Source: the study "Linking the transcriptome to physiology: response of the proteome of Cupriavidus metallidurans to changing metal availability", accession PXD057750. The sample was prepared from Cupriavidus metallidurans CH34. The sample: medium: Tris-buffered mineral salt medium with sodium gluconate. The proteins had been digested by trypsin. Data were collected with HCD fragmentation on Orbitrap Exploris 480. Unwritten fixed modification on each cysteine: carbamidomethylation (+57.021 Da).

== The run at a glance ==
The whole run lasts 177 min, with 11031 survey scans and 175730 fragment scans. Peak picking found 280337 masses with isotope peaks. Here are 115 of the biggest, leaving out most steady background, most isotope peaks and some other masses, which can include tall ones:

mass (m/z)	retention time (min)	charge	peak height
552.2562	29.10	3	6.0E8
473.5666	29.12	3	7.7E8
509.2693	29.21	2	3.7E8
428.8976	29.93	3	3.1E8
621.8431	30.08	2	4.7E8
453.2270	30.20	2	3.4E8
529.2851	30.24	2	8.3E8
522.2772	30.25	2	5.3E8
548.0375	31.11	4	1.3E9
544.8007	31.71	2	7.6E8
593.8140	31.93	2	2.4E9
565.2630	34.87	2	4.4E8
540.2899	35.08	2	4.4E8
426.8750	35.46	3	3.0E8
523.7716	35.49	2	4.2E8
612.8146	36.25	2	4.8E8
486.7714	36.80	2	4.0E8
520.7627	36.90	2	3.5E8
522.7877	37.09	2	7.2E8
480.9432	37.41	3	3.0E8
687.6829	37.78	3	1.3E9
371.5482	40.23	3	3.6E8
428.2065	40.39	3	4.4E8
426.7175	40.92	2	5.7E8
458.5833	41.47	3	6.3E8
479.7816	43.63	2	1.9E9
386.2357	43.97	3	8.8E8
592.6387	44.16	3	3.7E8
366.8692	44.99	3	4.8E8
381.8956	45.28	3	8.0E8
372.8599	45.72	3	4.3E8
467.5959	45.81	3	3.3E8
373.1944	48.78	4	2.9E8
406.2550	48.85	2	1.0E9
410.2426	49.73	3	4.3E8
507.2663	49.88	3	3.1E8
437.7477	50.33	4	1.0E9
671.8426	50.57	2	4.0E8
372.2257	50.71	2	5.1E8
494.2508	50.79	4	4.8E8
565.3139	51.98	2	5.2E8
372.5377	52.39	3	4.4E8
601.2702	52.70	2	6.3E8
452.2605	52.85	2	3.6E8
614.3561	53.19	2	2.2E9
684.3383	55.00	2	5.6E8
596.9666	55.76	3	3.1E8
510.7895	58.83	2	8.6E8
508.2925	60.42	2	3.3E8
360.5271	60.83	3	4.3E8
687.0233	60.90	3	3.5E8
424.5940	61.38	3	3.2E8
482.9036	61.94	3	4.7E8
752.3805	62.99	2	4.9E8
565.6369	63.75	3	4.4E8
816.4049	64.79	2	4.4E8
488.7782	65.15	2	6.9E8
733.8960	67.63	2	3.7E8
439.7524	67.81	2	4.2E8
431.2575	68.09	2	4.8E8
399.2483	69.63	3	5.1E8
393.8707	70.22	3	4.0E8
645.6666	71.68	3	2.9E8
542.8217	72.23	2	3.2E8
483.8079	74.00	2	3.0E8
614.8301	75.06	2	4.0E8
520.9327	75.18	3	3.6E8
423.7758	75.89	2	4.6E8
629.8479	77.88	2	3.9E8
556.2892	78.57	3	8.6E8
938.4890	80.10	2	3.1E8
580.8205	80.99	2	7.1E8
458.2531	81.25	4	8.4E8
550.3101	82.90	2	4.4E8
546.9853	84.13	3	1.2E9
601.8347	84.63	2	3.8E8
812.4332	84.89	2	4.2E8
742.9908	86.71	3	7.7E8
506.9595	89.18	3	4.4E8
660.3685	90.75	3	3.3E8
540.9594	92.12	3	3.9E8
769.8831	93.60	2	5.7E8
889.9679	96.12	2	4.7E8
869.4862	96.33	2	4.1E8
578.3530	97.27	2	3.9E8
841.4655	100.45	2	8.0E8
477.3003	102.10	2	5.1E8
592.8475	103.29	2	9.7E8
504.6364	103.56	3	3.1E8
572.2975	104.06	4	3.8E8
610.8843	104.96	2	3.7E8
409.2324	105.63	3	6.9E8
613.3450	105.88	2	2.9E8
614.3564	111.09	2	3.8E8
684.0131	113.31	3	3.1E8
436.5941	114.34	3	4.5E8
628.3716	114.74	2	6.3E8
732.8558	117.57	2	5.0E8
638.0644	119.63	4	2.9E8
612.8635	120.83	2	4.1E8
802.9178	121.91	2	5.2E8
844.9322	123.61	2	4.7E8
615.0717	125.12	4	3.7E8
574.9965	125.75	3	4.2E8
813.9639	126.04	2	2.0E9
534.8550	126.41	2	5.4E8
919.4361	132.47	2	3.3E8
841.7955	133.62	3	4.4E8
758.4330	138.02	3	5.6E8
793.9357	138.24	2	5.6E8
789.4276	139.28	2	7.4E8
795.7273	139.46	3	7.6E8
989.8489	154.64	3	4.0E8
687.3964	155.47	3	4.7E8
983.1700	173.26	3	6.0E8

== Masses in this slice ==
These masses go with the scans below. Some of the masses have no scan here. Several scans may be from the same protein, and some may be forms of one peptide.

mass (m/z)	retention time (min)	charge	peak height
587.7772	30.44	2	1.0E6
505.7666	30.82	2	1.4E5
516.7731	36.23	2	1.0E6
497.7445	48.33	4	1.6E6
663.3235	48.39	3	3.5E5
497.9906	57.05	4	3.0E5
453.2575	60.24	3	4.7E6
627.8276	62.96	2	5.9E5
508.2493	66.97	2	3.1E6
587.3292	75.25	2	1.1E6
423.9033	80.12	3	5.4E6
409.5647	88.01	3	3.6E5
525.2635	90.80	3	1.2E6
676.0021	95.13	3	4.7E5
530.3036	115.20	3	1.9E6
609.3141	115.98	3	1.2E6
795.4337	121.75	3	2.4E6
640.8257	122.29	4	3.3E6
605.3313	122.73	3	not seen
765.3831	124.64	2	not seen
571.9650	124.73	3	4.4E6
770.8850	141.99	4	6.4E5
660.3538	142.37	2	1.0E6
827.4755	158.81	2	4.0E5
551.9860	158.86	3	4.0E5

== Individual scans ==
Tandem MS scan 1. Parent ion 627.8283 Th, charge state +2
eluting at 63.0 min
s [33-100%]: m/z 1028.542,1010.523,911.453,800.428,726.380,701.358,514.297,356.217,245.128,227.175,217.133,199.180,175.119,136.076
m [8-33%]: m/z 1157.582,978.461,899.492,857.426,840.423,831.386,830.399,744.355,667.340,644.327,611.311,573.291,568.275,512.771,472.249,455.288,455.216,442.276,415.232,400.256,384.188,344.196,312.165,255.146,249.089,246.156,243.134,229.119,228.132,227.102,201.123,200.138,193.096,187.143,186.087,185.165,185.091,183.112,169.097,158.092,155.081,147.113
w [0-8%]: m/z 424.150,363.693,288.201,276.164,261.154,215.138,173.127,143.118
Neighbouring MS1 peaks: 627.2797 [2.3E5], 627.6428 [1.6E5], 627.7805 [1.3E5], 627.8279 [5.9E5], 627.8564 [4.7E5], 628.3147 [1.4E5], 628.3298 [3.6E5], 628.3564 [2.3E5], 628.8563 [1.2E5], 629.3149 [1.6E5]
Proposed sequence: PFVANPDLPER
Probability: 0.99
From: N-ethylmaleimide reductase, FMN-linked (nemA, Q1LCA4)
Annotation: 175.12 (y_1) | 514.30 (y_4) | 726.38 (y_6) | 363.69 (y_6²⁺) | 840.42 (y_7) | 911.45 (y_8) | 1010.52 (y_9) | 1157.58 (y_10) | 245.13 (b_2) | 344.20 (b_3) | 415.23 (b_4) | 158.09 (y_1-NH3) | 384.19 (y_3-NH3) | 611.31 (y_5-H2O) | 217.13 (a_2) | 455.22 (internal-DLPE)

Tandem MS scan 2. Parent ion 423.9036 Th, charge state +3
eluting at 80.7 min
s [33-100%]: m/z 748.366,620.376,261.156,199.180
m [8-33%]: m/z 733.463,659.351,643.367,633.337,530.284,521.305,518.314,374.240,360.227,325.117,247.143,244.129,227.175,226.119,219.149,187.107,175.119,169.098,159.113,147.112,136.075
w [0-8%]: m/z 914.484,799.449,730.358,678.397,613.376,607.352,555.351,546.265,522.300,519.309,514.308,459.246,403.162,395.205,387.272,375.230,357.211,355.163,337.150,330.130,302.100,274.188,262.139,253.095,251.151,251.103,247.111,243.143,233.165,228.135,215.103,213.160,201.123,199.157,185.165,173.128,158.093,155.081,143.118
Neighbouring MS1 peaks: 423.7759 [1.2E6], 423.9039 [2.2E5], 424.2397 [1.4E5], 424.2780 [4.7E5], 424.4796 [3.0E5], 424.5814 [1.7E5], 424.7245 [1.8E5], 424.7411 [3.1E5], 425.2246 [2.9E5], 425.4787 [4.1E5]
Proposed sequence: LLEDGVLAFHR
Probability: 0.99
From: Excisionase (Rmet_2344, Q1LKV5)
Annotation: 175.12 (y_1) | 459.25 (y_3) | 530.28 (y_4) | 643.37 (y_5) | 914.48 (y_8) | 227.18 (b_2) | 158.09 (y_1-NH3) | 199.18 (a_2) | 302.10 (internal-EDG)

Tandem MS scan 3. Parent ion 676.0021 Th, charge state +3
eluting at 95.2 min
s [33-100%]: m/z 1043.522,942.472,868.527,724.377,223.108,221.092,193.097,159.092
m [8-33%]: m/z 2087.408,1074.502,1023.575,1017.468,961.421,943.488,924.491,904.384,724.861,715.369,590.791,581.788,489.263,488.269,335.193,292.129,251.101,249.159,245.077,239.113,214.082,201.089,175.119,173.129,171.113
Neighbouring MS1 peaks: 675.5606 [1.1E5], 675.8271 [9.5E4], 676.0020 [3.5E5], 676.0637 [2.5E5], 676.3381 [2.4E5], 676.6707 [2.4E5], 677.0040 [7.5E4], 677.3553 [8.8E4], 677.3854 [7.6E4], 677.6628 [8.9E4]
Proposed sequence: GYAWTPGIHTPEQVAGWR
Probability: 0.90
From: N-ethylmaleimide reductase, FMN-linked (nemA, Q1LCA4)
Annotation: 175.12 (y_1) | 489.26 (y_4) | 942.47 (y_8) | 1043.52 (y_9) | 590.79 (y_10²⁺) | 724.38 (y_13²⁺) | 221.09 (b_2) | 292.13 (b_3) | 581.79 (y_10-H2O²⁺) | 715.37 (y_13-H2O²⁺) | 193.10 (a_2) | 171.11 (internal-GI) | 239.11 (internal-HT) | 159.09 (immonium W)

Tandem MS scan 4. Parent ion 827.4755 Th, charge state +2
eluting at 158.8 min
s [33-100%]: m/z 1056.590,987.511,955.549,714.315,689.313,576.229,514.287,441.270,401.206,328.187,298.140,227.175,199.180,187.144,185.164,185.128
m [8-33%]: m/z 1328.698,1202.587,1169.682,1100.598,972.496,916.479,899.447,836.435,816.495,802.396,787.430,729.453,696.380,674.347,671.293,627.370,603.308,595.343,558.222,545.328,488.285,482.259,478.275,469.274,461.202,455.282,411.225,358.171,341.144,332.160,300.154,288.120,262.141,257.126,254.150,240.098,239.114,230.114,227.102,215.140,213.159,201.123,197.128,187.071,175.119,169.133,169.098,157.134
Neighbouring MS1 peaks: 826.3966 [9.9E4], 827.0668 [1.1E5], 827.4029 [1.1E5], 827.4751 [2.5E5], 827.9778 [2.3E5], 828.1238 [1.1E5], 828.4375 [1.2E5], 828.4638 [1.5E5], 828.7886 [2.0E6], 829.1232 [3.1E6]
Proposed sequence: LLVDILAELADGNAVK
Probability: 0.99
From: Excisionase (Rmet_2344, Q1LKV5)
Annotation: 488.29 (y_5) | 603.31 (y_6) | 674.35 (y_7) | 787.43 (y_8) | 916.48 (y_9) | 987.51 (y_10) | 1100.60 (y_11) | 1328.70 (y_13) | 227.18 (b_2) | 441.27 (b_4) | 899.45 (y_9-NH3) | 199.18 (a_2) | 300.15 (internal-LAD) | 328.19 (internal-LVD)

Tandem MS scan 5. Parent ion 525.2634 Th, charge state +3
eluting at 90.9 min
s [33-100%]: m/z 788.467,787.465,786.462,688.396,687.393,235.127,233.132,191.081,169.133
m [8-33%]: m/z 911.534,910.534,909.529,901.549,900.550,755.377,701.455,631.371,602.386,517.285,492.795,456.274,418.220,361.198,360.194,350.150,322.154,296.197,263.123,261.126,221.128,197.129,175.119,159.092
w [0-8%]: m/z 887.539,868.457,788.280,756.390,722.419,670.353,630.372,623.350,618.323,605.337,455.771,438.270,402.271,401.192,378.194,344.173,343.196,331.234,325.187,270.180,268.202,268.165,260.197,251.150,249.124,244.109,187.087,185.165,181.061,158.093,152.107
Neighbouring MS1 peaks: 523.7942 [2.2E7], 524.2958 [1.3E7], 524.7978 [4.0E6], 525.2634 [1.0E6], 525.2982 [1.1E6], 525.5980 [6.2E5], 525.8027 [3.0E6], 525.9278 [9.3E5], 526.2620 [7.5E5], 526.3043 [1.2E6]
Proposed sequence: TFVDGWLHTGDVAR
Probability: 0.90
From: AMP-dependent synthetase and ligase (Putative o-succinylbenzoate--CoA synthetase) (Rmet_4746, Q1LE18)
Annotation: 175.12 (y_1) | 618.32 (y_6) | 755.38 (y_7) | 378.19 (y_7²⁺) | 868.46 (y_8) | 249.12 (b_2) | 158.09 (y_1-NH3) | 221.13 (a_2) | 159.09 (immonium W)
Probable co-eluting peptide: M(ox)IVGLVGWR (2+, m/z 523.79): 261.13 (b_2) | 360.19 (b_3) | 361.20 (y_2) | 418.22 (y_3) | 517.29 (y_4) | 630.37 (y_5) | 687.39 (y_6) | 786.46 (y_7)

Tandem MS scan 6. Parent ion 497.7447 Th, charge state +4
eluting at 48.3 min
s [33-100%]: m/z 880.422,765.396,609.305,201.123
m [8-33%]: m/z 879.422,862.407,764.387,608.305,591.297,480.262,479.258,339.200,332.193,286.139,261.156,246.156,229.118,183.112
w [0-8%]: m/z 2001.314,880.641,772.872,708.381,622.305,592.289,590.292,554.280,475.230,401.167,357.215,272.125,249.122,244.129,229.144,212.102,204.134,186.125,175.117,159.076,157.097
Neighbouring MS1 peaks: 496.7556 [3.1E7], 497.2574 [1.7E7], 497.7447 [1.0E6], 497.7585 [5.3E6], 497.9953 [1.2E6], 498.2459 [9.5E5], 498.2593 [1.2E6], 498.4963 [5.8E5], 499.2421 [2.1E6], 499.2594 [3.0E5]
Proposed sequence: TGATLNAHDRDTLFGGDAR
Probability: 0.90
From: N-ethylmaleimide reductase, FMN-linked (nemA, Q1LCA4)
Annotation: 175.12 (y_1) | 246.16 (y_2) | 475.23 (y_5) | 622.31 (y_6) | 554.28 (y_10²⁺) | 772.87 (y_14²⁺) | 159.08 (b_2) | 212.10 (b_3-H2O)
Probable co-eluting peptide: IDGVEFAGGK (2+, m/z 496.76): 204.13 (y_2) | 229.12 (b_2) | 261.16 (y_3) | 286.14 (b_3) | 332.19 (y_4) | 479.26 (y_5) | 608.31 (y_6) | 879.42 (y_9)

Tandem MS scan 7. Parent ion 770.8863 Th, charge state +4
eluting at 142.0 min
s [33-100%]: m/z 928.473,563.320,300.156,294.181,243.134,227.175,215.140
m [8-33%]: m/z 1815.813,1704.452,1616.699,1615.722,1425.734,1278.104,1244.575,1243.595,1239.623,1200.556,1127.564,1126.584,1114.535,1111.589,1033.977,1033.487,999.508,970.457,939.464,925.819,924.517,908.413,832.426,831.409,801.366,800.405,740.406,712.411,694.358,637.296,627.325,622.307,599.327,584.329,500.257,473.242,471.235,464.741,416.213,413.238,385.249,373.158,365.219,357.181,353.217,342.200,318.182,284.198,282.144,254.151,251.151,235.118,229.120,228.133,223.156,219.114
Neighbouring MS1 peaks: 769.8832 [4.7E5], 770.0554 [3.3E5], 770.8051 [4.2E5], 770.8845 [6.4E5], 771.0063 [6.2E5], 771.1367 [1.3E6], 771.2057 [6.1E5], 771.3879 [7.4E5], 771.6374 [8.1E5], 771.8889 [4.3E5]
Proposed sequence: LLGEIGVGYIHIAEADWEDAPHMPTAFK
Probability: 0.99
From: N-ethylmaleimide reductase, FMN-linked (nemA, Q1LCA4)
Annotation: 294.18 (y_2) | 365.22 (y_3) | 563.32 (y_5) | 694.36 (y_6) | 831.41 (y_7) | 416.21 (y_7²⁺) | 928.47 (y_8) | 464.74 (y_8²⁺) | 999.51 (y_9) | 500.26 (y_9²⁺) | 1114.54 (y_10) | 1243.60 (y_11) | 1615.72 (y_14) | 1815.81 (y_16) | 908.41 (y_16²⁺) | 1033.49 (y_18²⁺) | 1278.10 (y_23²⁺) | 227.18 (b_2) | 284.20 (b_3) | 413.24 (b_4) | 215.14 (internal-EI-CO) | 219.11 (internal-AF) | 223.16 (internal-IH-CO) | 235.12 (internal-PH) | 243.13 (internal-EI) | 251.15 (internal-IH) | 282.14 (internal-LGE-H2O) | 300.16 (internal-LGE) | 471.24 (internal-GYIH)

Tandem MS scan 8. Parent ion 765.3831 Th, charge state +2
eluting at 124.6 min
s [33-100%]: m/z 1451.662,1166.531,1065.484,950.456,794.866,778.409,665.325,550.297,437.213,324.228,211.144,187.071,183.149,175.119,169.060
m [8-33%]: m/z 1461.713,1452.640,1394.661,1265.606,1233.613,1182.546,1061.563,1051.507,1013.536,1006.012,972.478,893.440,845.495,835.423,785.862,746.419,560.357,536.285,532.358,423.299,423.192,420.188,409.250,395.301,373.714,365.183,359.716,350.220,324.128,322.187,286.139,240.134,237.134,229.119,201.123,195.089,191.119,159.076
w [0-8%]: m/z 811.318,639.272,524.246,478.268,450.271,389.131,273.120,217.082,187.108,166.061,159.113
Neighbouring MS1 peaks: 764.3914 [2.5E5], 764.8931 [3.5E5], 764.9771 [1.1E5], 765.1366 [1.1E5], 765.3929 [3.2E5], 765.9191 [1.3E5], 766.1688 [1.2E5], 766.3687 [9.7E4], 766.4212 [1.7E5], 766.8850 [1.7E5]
Proposed sequence: SVEEIHAIVDDFR
Probability: 0.70
From: N-ethylmaleimide reductase, FMN-linked (nemA, Q1LCA4), if the peptide is right
Annotation: 175.12 (y_1) | 322.19 (y_2) | 437.21 (y_3) | 835.42 (y_7) | 972.48 (y_8) | 187.11 (b_2) | 420.19 (y_3-NH3) | 159.11 (a_2)

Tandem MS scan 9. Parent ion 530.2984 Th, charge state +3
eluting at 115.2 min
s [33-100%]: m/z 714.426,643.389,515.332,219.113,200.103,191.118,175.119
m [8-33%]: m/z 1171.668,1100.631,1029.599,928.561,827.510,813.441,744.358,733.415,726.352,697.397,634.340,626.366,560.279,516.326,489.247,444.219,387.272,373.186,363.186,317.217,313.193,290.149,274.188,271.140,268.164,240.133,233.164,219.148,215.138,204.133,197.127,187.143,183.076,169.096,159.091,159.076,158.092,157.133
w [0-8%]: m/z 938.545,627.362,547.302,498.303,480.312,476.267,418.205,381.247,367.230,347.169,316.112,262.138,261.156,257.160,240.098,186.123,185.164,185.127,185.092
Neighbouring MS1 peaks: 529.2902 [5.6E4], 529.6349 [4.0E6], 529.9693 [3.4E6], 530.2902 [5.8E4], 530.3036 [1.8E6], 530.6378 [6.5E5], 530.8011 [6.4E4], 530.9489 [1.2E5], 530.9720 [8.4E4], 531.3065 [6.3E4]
Proposed sequence: AFAQAATTLAQQLVR
Probability: 0.99
From: AMP-dependent synthetase and ligase (Putative o-succinylbenzoate--CoA synthetase) (Rmet_4746, Q1LE18)
Annotation: 175.12 (y_1) | 274.19 (y_2) | 387.27 (y_3) | 515.33 (y_4) | 643.39 (y_5) | 714.43 (y_6) | 827.51 (y_7) | 928.56 (y_8) | 1029.60 (y_9) | 1100.63 (y_10) | 1171.67 (y_11) | 219.11 (b_2) | 290.15 (b_3) | 418.21 (b_4) | 489.25 (b_5) | 560.28 (b_6) | 158.09 (y_1-NH3) | 257.16 (y_2-NH3) | 498.30 (y_4-NH3) | 626.37 (y_5-NH3) | 697.40 (y_6-NH3) | 744.36 (b_8-H2O) | 191.12 (a_2) | 157.13 (internal-LA-CO) | 185.13 (internal-LA) | 187.14 (internal-TL-CO) | 197.13 (internal-TL-H2O) | 200.10 (internal-AQ) | 215.14 (internal-TL) | 271.14 (internal-AQA) | 347.17 (internal-FAQ)

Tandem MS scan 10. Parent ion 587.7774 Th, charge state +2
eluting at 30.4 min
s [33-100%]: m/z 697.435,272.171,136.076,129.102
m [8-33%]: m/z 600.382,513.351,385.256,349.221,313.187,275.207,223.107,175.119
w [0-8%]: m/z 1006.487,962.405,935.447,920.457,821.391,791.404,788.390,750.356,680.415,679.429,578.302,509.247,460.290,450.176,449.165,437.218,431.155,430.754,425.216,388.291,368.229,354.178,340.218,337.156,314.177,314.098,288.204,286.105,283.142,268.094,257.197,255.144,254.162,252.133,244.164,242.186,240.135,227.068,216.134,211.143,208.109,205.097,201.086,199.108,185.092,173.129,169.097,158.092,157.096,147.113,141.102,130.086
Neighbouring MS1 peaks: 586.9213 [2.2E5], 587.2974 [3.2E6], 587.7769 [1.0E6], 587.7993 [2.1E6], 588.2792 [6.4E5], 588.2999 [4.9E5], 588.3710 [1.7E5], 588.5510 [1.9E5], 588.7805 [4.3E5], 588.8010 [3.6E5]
Proposed sequence: APANATFDDPR
Probability: 0.99
From: AMP-dependent synthetase and ligase (Putative o-succinylbenzoate--CoA synthetase) (Rmet_4746, Q1LE18)
Annotation: 175.12 (y_1) | 272.17 (y_2) | 821.39 (y_7) | 169.10 (b_2) | 240.14 (b_3) | 354.18 (b_4) | 425.22 (b_5) | 158.09 (y_1-NH3) | 254.16 (y_2-H2O) | 255.14 (y_2-NH3) | 337.16 (b_4-NH3) | 141.10 (a_2)

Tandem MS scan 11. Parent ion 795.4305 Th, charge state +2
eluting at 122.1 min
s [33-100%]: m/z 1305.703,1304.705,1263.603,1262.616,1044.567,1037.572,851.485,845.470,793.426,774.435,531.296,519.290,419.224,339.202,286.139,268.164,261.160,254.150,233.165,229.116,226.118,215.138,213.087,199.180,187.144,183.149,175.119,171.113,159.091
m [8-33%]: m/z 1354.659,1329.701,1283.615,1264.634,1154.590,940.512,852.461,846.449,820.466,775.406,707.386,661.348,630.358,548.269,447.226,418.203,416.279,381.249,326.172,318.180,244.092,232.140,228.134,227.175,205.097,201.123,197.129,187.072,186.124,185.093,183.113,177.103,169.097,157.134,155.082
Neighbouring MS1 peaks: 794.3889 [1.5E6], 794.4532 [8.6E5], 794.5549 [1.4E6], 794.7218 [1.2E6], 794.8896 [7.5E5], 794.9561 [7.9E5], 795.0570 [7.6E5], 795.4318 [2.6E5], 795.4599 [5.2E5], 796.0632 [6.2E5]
Proposed sequence: FLGEVAQALIEGTGGK
Probability: 0.99
From: N-ethylmaleimide reductase, FMN-linked (nemA, Q1LCA4)
Annotation: 419.22 (y_5) | 548.27 (y_6) | 661.35 (y_7) | 774.44 (y_8) | 845.47 (y_9) | 1044.57 (y_11) | 261.16 (b_2) | 318.18 (b_3) | 447.23 (b_4) | 1329.70 (b_13) | 186.12 (y_2-H2O) | 233.17 (a_2)

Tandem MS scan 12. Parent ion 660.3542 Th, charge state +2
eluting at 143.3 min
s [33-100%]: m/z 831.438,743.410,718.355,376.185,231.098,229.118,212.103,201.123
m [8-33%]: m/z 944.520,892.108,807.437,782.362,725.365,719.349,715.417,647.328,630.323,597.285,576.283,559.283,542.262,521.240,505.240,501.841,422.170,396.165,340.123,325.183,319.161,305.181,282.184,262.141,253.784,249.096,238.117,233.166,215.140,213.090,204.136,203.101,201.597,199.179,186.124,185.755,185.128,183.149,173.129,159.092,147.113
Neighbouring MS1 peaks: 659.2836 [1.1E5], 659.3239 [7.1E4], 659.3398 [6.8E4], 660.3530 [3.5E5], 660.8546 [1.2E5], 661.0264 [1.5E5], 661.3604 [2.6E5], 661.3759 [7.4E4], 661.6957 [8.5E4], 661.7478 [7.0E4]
Proposed sequence: DLFLIAAAWGDK
Probability: 0.99
From: AMP-dependent synthetase and ligase (Putative o-succinylbenzoate--CoA synthetase) (Rmet_4746, Q1LE18)
Annotation: 147.11 (y_1) | 262.14 (y_2) | 319.16 (y_3) | 505.24 (y_4) | 576.28 (y_5) | 718.36 (y_7) | 831.44 (y_8) | 944.52 (y_9) | 229.12 (b_2) | 376.19 (b_3) | 201.12 (a_2) | 159.09 (immonium W)

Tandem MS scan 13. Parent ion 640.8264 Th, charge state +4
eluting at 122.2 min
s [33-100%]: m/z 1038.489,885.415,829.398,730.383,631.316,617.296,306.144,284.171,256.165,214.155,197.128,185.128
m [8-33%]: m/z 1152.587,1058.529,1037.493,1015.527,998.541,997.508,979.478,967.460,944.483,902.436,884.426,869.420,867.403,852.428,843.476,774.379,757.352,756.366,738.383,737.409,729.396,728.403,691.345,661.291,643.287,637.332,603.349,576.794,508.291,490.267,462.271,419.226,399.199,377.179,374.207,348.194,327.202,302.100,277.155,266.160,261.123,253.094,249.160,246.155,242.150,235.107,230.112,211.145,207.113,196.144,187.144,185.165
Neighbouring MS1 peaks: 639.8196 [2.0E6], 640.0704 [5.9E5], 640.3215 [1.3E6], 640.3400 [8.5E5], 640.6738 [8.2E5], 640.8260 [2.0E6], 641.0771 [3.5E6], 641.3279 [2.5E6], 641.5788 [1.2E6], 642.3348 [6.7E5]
Proposed sequence: ALAAYLATQFETQHIQIFDDHK
Probability: 0.99
From: Excisionase (Rmet_2344, Q1LKV5)
Annotation: 284.17 (y_2) | 399.20 (y_3) | 661.29 (y_5) | 774.38 (y_6) | 902.44 (y_7) | 1015.53 (y_8) | 1152.59 (y_9) | 576.79 (y_9²⁺) | 691.35 (y_11²⁺) | 829.40 (y_13²⁺) | 979.48 (y_16²⁺) | 185.13 (b_2) | 256.17 (b_3) | 327.20 (b_4) | 490.27 (b_5) | 603.35 (b_6) | 266.16 (y_2-H2O) | 643.29 (y_5-H2O) | 756.37 (y_6-H2O) | 757.35 (y_6-NH3) | 884.43 (y_7-H2O) | 885.42 (y_7-NH3) | 997.51 (y_8-H2O) | 462.27 (a_5) | 207.11 (internal-AY-CO) | 214.16 (internal-IQ-CO) | 230.11 (internal-TQ) | 235.11 (internal-AY) | 242.15 (internal-IQ) | 249.16 (internal-YL-CO) | 253.09 (internal-DH) | 277.16 (internal-YL) | 306.14 (internal-AAY) | 348.19 (internal-AYL) | 377.18 (internal-TQF) | 419.23 (internal-LAAY)

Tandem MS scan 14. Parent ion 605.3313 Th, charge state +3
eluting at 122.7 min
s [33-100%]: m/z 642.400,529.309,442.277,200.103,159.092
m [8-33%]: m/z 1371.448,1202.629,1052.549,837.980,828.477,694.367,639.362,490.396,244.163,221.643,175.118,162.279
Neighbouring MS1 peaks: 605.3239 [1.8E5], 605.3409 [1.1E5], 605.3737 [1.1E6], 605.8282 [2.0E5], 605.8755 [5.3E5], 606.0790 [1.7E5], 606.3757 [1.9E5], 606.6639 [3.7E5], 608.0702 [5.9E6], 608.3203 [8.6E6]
Proposed sequence: ASAGLIVSEGTWISPLGR
Probability: 0.90
From: N-ethylmaleimide reductase, FMN-linked (nemA, Q1LCA4)
Annotation: 175.12 (y_1) | 442.28 (y_4) | 221.64 (y_4²⁺) | 529.31 (y_5) | 642.40 (y_6) | 828.48 (y_7) | 1202.63 (y_11) | 159.09 (immonium W)

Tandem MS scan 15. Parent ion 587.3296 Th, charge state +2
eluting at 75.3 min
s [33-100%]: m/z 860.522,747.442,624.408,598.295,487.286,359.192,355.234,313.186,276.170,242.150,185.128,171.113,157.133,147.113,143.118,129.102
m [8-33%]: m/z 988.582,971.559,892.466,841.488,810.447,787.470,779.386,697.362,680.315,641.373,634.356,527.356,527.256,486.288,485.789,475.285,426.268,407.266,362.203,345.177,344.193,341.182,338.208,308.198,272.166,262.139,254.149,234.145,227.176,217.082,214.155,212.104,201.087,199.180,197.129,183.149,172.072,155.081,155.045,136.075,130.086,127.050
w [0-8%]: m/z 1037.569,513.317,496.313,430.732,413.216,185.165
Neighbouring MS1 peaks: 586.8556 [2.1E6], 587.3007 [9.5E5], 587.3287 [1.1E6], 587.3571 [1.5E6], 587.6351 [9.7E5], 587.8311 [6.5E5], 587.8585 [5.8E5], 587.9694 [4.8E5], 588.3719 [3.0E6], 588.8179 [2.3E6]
Proposed sequence: GLTDYPPLVAK
Probability: 0.99
From: N-ethylmaleimide reductase, FMN-linked (nemA, Q1LCA4)
Annotation: 147.11 (y_1) | 527.36 (y_5) | 624.41 (y_6) | 787.47 (y_7) | 171.11 (b_2) | 129.10 (y_1-H2O) | 130.09 (y_1-NH3) | 254.15 (b_3-H2O) | 143.12 (a_2) | 136.08 (immonium Y)

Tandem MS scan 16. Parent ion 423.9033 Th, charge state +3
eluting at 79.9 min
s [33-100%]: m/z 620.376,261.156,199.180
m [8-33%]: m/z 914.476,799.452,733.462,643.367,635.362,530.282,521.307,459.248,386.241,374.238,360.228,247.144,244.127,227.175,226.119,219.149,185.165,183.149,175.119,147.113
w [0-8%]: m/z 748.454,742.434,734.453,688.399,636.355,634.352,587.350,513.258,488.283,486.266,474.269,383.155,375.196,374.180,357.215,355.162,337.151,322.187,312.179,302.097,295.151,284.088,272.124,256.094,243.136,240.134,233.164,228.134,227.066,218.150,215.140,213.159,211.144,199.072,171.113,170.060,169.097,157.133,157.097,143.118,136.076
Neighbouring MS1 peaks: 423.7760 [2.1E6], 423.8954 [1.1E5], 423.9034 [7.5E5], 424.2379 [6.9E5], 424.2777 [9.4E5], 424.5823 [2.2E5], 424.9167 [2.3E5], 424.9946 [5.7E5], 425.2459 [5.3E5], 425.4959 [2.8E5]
The same precursor as scan 2. Shared peaks include scan 2's b_2, y_1, y_3, y_4, y_5 and y_8.
Proposed sequence: LLEDGVLAFHR
Probability: 0.99
From: Excisionase (Rmet_2344, Q1LKV5)
Annotation: 175.12 (y_1) | 312.18 (y_2) | 459.25 (y_3) | 530.28 (y_4) | 643.37 (y_5) | 322.19 (y_5²⁺) | 742.43 (y_6) | 799.45 (y_7) | 914.48 (y_8) | 227.18 (b_2) | 295.15 (y_2-NH3) | 513.26 (y_4-NH3) | 199.18 (a_2) | 272.12 (internal-DGV) | 284.09 (internal-EDG-H2O) | 302.10 (internal-EDG)

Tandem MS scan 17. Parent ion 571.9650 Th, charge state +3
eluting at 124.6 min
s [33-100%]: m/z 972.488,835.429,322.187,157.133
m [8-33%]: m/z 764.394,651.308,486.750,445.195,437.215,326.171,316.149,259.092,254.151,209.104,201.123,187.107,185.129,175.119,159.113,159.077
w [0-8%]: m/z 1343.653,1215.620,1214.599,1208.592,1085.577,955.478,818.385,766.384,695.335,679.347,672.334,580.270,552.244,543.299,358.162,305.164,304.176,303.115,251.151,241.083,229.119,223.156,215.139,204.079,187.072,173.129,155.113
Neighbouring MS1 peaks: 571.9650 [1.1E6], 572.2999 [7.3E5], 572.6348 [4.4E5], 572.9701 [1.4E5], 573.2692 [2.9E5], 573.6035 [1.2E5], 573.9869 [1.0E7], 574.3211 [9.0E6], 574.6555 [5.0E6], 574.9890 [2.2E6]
Proposed sequence: ALSVEEIHAIVDDFR
Probability: 0.99
From: N-ethylmaleimide reductase, FMN-linked (nemA, Q1LCA4)
Annotation: 175.12 (y_1) | 322.19 (y_2) | 437.22 (y_3) | 552.24 (y_4) | 651.31 (y_5) | 764.39 (y_6) | 835.43 (y_7) | 972.49 (y_8) | 486.75 (y_8²⁺) | 1085.58 (y_9) | 543.30 (y_9²⁺) | 1214.60 (y_10) | 1343.65 (y_11) | 672.33 (y_11²⁺) | 185.13 (b_2) | 304.18 (y_2-H2O) | 305.16 (y_2-NH3) | 955.48 (y_8-NH3) | 254.15 (b_3-H2O) | 157.13 (a_2) | 159.11 (internal-SV-CO) | 173.13 (internal-LS-CO) | 187.11 (internal-SV) | 201.12 (internal-LS) | 209.10 (internal-HA) | 223.16 (internal-IH-CO) | 229.12 (internal-VE) | 241.08 (internal-EE-H2O) | 251.15 (internal-IH) | 259.09 (internal-EE) | 316.15 (internal-SVE) | 358.16 (internal-VEE) | 445.20 (internal-SVEE)

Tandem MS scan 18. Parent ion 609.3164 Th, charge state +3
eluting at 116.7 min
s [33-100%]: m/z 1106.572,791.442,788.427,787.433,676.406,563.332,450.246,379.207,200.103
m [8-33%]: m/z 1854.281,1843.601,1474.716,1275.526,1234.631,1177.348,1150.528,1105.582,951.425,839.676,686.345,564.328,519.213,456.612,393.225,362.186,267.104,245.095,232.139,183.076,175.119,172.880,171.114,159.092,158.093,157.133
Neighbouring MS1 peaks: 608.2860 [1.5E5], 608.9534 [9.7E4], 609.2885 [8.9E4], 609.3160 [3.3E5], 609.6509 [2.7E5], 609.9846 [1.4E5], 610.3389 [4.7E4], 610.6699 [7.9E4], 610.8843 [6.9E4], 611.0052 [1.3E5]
Proposed sequence: AQAALHEGWADLIAFGR
Probability: 0.99
From: N-ethylmaleimide reductase, FMN-linked (nemA, Q1LCA4)
Annotation: 175.12 (y_1) | 232.14 (y_2) | 379.21 (y_3) | 450.25 (y_4) | 563.33 (y_5) | 676.41 (y_6) | 791.44 (y_7) | 1105.58 (y_10) | 1234.63 (y_11) | 686.35 (y_12²⁺) | 200.10 (b_2) | 1150.53 (b_11) | 158.09 (y_1-NH3) | 362.19 (y_3-NH3) | 183.08 (b_2-NH3) | 393.23 (internal-AALH) | 159.09 (immonium W)

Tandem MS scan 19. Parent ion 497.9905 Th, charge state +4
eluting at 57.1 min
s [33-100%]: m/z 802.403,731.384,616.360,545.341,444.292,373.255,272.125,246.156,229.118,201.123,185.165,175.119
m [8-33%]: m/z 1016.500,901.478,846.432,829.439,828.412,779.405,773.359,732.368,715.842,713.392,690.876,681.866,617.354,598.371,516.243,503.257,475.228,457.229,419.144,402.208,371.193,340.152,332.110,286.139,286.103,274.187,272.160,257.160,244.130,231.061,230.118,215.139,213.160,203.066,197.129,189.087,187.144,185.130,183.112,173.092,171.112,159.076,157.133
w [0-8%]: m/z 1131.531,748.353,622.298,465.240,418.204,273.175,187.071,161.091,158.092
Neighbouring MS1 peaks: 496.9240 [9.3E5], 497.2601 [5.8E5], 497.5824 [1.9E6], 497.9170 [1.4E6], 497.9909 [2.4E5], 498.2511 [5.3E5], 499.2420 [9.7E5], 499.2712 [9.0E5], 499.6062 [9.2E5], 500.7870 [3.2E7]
Relative to scan 6, the neutral mass is about 0.98 Da heavier. Recurring here: that scan's b_2, y_1, y_2, y_5 and y_6. Moved by the same mass, divided by the ion's charge: that scan's y_14²⁺ to 773.36.
Proposed sequence: TGATLN(deam)AHDRDTLFGGDAR
Probability: 0.90
From: N-ethylmaleimide reductase, FMN-linked (nemA, Q1LCA4)
Annotation: 175.12 (y_1) | 246.16 (y_2) | 418.20 (y_4) | 475.23 (y_5) | 622.30 (y_6) | 715.84 (y_13²⁺) | 773.36 (y_14²⁺) | 159.08 (b_2) | 230.12 (b_3) | 158.09 (y_1-NH3)

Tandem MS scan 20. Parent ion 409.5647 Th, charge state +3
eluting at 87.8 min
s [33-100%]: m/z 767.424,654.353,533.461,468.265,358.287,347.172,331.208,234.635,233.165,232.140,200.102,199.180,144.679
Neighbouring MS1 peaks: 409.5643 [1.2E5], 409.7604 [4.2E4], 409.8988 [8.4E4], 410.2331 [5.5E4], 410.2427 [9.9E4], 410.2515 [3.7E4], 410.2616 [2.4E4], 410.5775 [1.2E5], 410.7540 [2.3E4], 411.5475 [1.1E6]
Proposed sequence: IFAQLWHVGR
Probability: 0.99
From: N-ethylmaleimide reductase, FMN-linked (nemA, Q1LCA4)
Annotation: 232.14 (y_2) | 331.21 (y_3) | 468.27 (y_4) | 234.64 (y_4²⁺) | 654.35 (y_5) | 767.42 (y_6) | 233.17 (a_2) | 200.10 (internal-AQ) | 347.17 (internal-FAQ)

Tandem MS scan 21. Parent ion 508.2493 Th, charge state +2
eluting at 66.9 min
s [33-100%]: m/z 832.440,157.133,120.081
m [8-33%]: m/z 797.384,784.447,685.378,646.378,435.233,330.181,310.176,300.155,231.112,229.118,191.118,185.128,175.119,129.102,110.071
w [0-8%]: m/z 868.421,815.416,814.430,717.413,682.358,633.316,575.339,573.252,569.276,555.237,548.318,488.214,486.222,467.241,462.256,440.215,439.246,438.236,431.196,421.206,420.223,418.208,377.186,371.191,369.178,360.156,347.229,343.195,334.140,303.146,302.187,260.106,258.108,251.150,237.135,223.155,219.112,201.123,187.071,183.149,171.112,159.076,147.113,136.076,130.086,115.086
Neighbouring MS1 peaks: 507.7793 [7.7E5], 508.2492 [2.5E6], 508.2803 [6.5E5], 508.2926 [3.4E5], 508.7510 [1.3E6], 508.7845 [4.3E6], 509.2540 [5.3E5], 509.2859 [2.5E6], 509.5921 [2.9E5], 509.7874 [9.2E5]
Proposed sequence: FADLMQYK
Probability: 0.99
From: Excisionase (Rmet_2344, Q1LKV5)
Annotation: 147.11 (y_1) | 310.18 (y_2) | 438.24 (y_3) | 569.28 (y_4) | 682.36 (y_5) | 797.38 (y_6) | 868.42 (y_7) | 219.11 (b_2) | 334.14 (b_3) | 129.10 (y_1-H2O) | 130.09 (y_1-NH3) | 420.22 (y_3-H2O) | 421.21 (y_3-NH3) | 191.12 (a_2) | 300.16 (internal-ADL) | 360.16 (internal-DLM) | 431.20 (internal-ADLM) | 488.21 (internal-DLMQ) | 120.08 (immonium F) | 136.08 (immonium Y)
Probable co-eluting peptide: ALNAALDSIK (2+, m/z 508.29): 185.13 (b_2) | 347.23 (y_3) | 462.26 (y_4) | 575.34 (y_5) | 646.38 (y_6) | 717.41 (y_7)

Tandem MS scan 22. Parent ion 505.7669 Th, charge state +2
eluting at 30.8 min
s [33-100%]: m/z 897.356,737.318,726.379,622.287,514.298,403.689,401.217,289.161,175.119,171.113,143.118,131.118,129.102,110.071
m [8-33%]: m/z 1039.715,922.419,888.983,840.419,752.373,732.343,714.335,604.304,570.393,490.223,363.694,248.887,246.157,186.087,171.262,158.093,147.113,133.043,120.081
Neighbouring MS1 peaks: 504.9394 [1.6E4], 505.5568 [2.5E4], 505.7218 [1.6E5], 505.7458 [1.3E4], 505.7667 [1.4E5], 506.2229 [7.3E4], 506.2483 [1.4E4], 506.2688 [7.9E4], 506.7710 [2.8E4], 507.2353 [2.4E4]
Compared with scan 1, the neutral mass is about 244.12 Da lighter. Recurring here: scan 1's y_1, y_4, y_6, y_6²⁺ and y_7. Shifted by that mass: that scan's b_4 to 171.11 (b_2 here).
Proposed sequence: VANPDLPER
Probability: 0.99
From: N-ethylmaleimide reductase, FMN-linked (nemA, Q1LCA4)
Annotation: 175.12 (y_1) | 401.22 (y_3) | 514.30 (y_4) | 726.38 (y_6) | 363.69 (y_6²⁺) | 840.42 (y_7) | 171.11 (b_2) | 158.09 (y_1-NH3) | 143.12 (a_2)

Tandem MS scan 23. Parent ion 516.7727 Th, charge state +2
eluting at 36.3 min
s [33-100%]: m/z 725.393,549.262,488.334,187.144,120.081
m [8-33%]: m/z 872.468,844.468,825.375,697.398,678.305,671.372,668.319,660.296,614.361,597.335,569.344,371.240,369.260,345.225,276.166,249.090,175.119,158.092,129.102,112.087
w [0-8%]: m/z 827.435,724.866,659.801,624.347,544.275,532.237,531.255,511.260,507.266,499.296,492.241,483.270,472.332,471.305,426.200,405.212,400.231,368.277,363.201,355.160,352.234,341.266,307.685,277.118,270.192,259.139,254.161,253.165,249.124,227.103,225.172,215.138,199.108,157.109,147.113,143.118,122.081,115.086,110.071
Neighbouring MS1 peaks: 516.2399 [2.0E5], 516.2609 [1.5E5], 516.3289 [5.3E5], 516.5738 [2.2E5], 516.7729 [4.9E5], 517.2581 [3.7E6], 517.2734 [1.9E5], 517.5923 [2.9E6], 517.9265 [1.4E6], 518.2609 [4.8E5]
Proposed sequence: none found

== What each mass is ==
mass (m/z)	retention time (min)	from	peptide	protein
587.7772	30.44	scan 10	APANATFDDPR	AMP-dependent synthetase and ligase (Putative o-succinylbenzoate--CoA synthetase) (Q1LE18)
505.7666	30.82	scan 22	VANPDLPER	nemA
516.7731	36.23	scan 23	no label	-
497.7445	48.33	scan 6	TGATLNAHDRDTLFGGDAR	nemA
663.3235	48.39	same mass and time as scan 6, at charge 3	TGATLNAHDRDTLFGGDAR	nemA
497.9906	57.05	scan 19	TGATLN(deam)AHDRDTLFGGDAR	nemA
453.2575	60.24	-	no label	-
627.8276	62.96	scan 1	PFVANPDLPER	nemA
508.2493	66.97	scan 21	FADLMQYK	Excisionase (Q1LKV5)
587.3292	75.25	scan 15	GLTDYPPLVAK	nemA
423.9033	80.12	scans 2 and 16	LLEDGVLAFHR	Excisionase (Q1LKV5)
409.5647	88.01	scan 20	IFAQLWHVGR	nemA
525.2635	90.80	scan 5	TFVDGWLHTGDVAR	AMP-dependent synthetase and ligase (Putative o-succinylbenzoate--CoA synthetase) (Q1LE18)
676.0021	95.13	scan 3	GYAWTPGIHTPEQVAGWR	nemA
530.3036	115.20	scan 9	AFAQAATTLAQQLVR	AMP-dependent synthetase and ligase (Putative o-succinylbenzoate--CoA synthetase) (Q1LE18)
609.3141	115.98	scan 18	AQAALHEGWADLIAFGR	nemA
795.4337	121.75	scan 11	FLGEVAQALIEGTGGK	nemA
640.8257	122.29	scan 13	ALAAYLATQFETQHIQIFDDHK	Excisionase (Q1LKV5)
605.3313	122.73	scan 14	ASAGLIVSEGTWISPLGR	nemA
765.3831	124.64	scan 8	SVEEIHAIVDDFR (uncertain)	nemA, if the peptide is right
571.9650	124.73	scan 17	ALSVEEIHAIVDDFR	nemA
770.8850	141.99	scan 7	LLGEIGVGYIHIAEADWEDAPHMPTAFK	nemA
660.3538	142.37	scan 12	DLFLIAAAWGDK	AMP-dependent synthetase and ligase (Putative o-succinylbenzoate--CoA synthetase) (Q1LE18)
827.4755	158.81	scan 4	LLVDILAELADGNAVK	Excisionase (Q1LKV5)
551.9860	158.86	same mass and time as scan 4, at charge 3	LLVDILAELADGNAVK	Excisionase (Q1LKV5)

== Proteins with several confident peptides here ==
- Scans 1, 3, 6, 7, 11, 14, 15, 17, 18, 19, 20 and 22: 11 peptides of N-ethylmaleimide reductase, FMN-linked (nemA, Q1LCA4). These scans cover residues 53-88, 101-110, 154-168, 217-232, 263-290, 312-339 and 342-371 of its 373 residues. Scan 8 may belong here too.
- Scans 2, 4, 13, 16 and 21: 4 peptides of Excisionase (Rmet_2344, Q1LKV5). These scans cover residues 27-48, 62-77, 104-114 and 123-130 of its 156 residues.
- Scans 5, 9, 10 and 12: 4 peptides of AMP-dependent synthetase and ligase (Putative o-succinylbenzoate--CoA synthetase) (Rmet_4746, Q1LE18). These scans cover residues 73-84, 98-112, 197-207 and 472-485 of its 601 residues.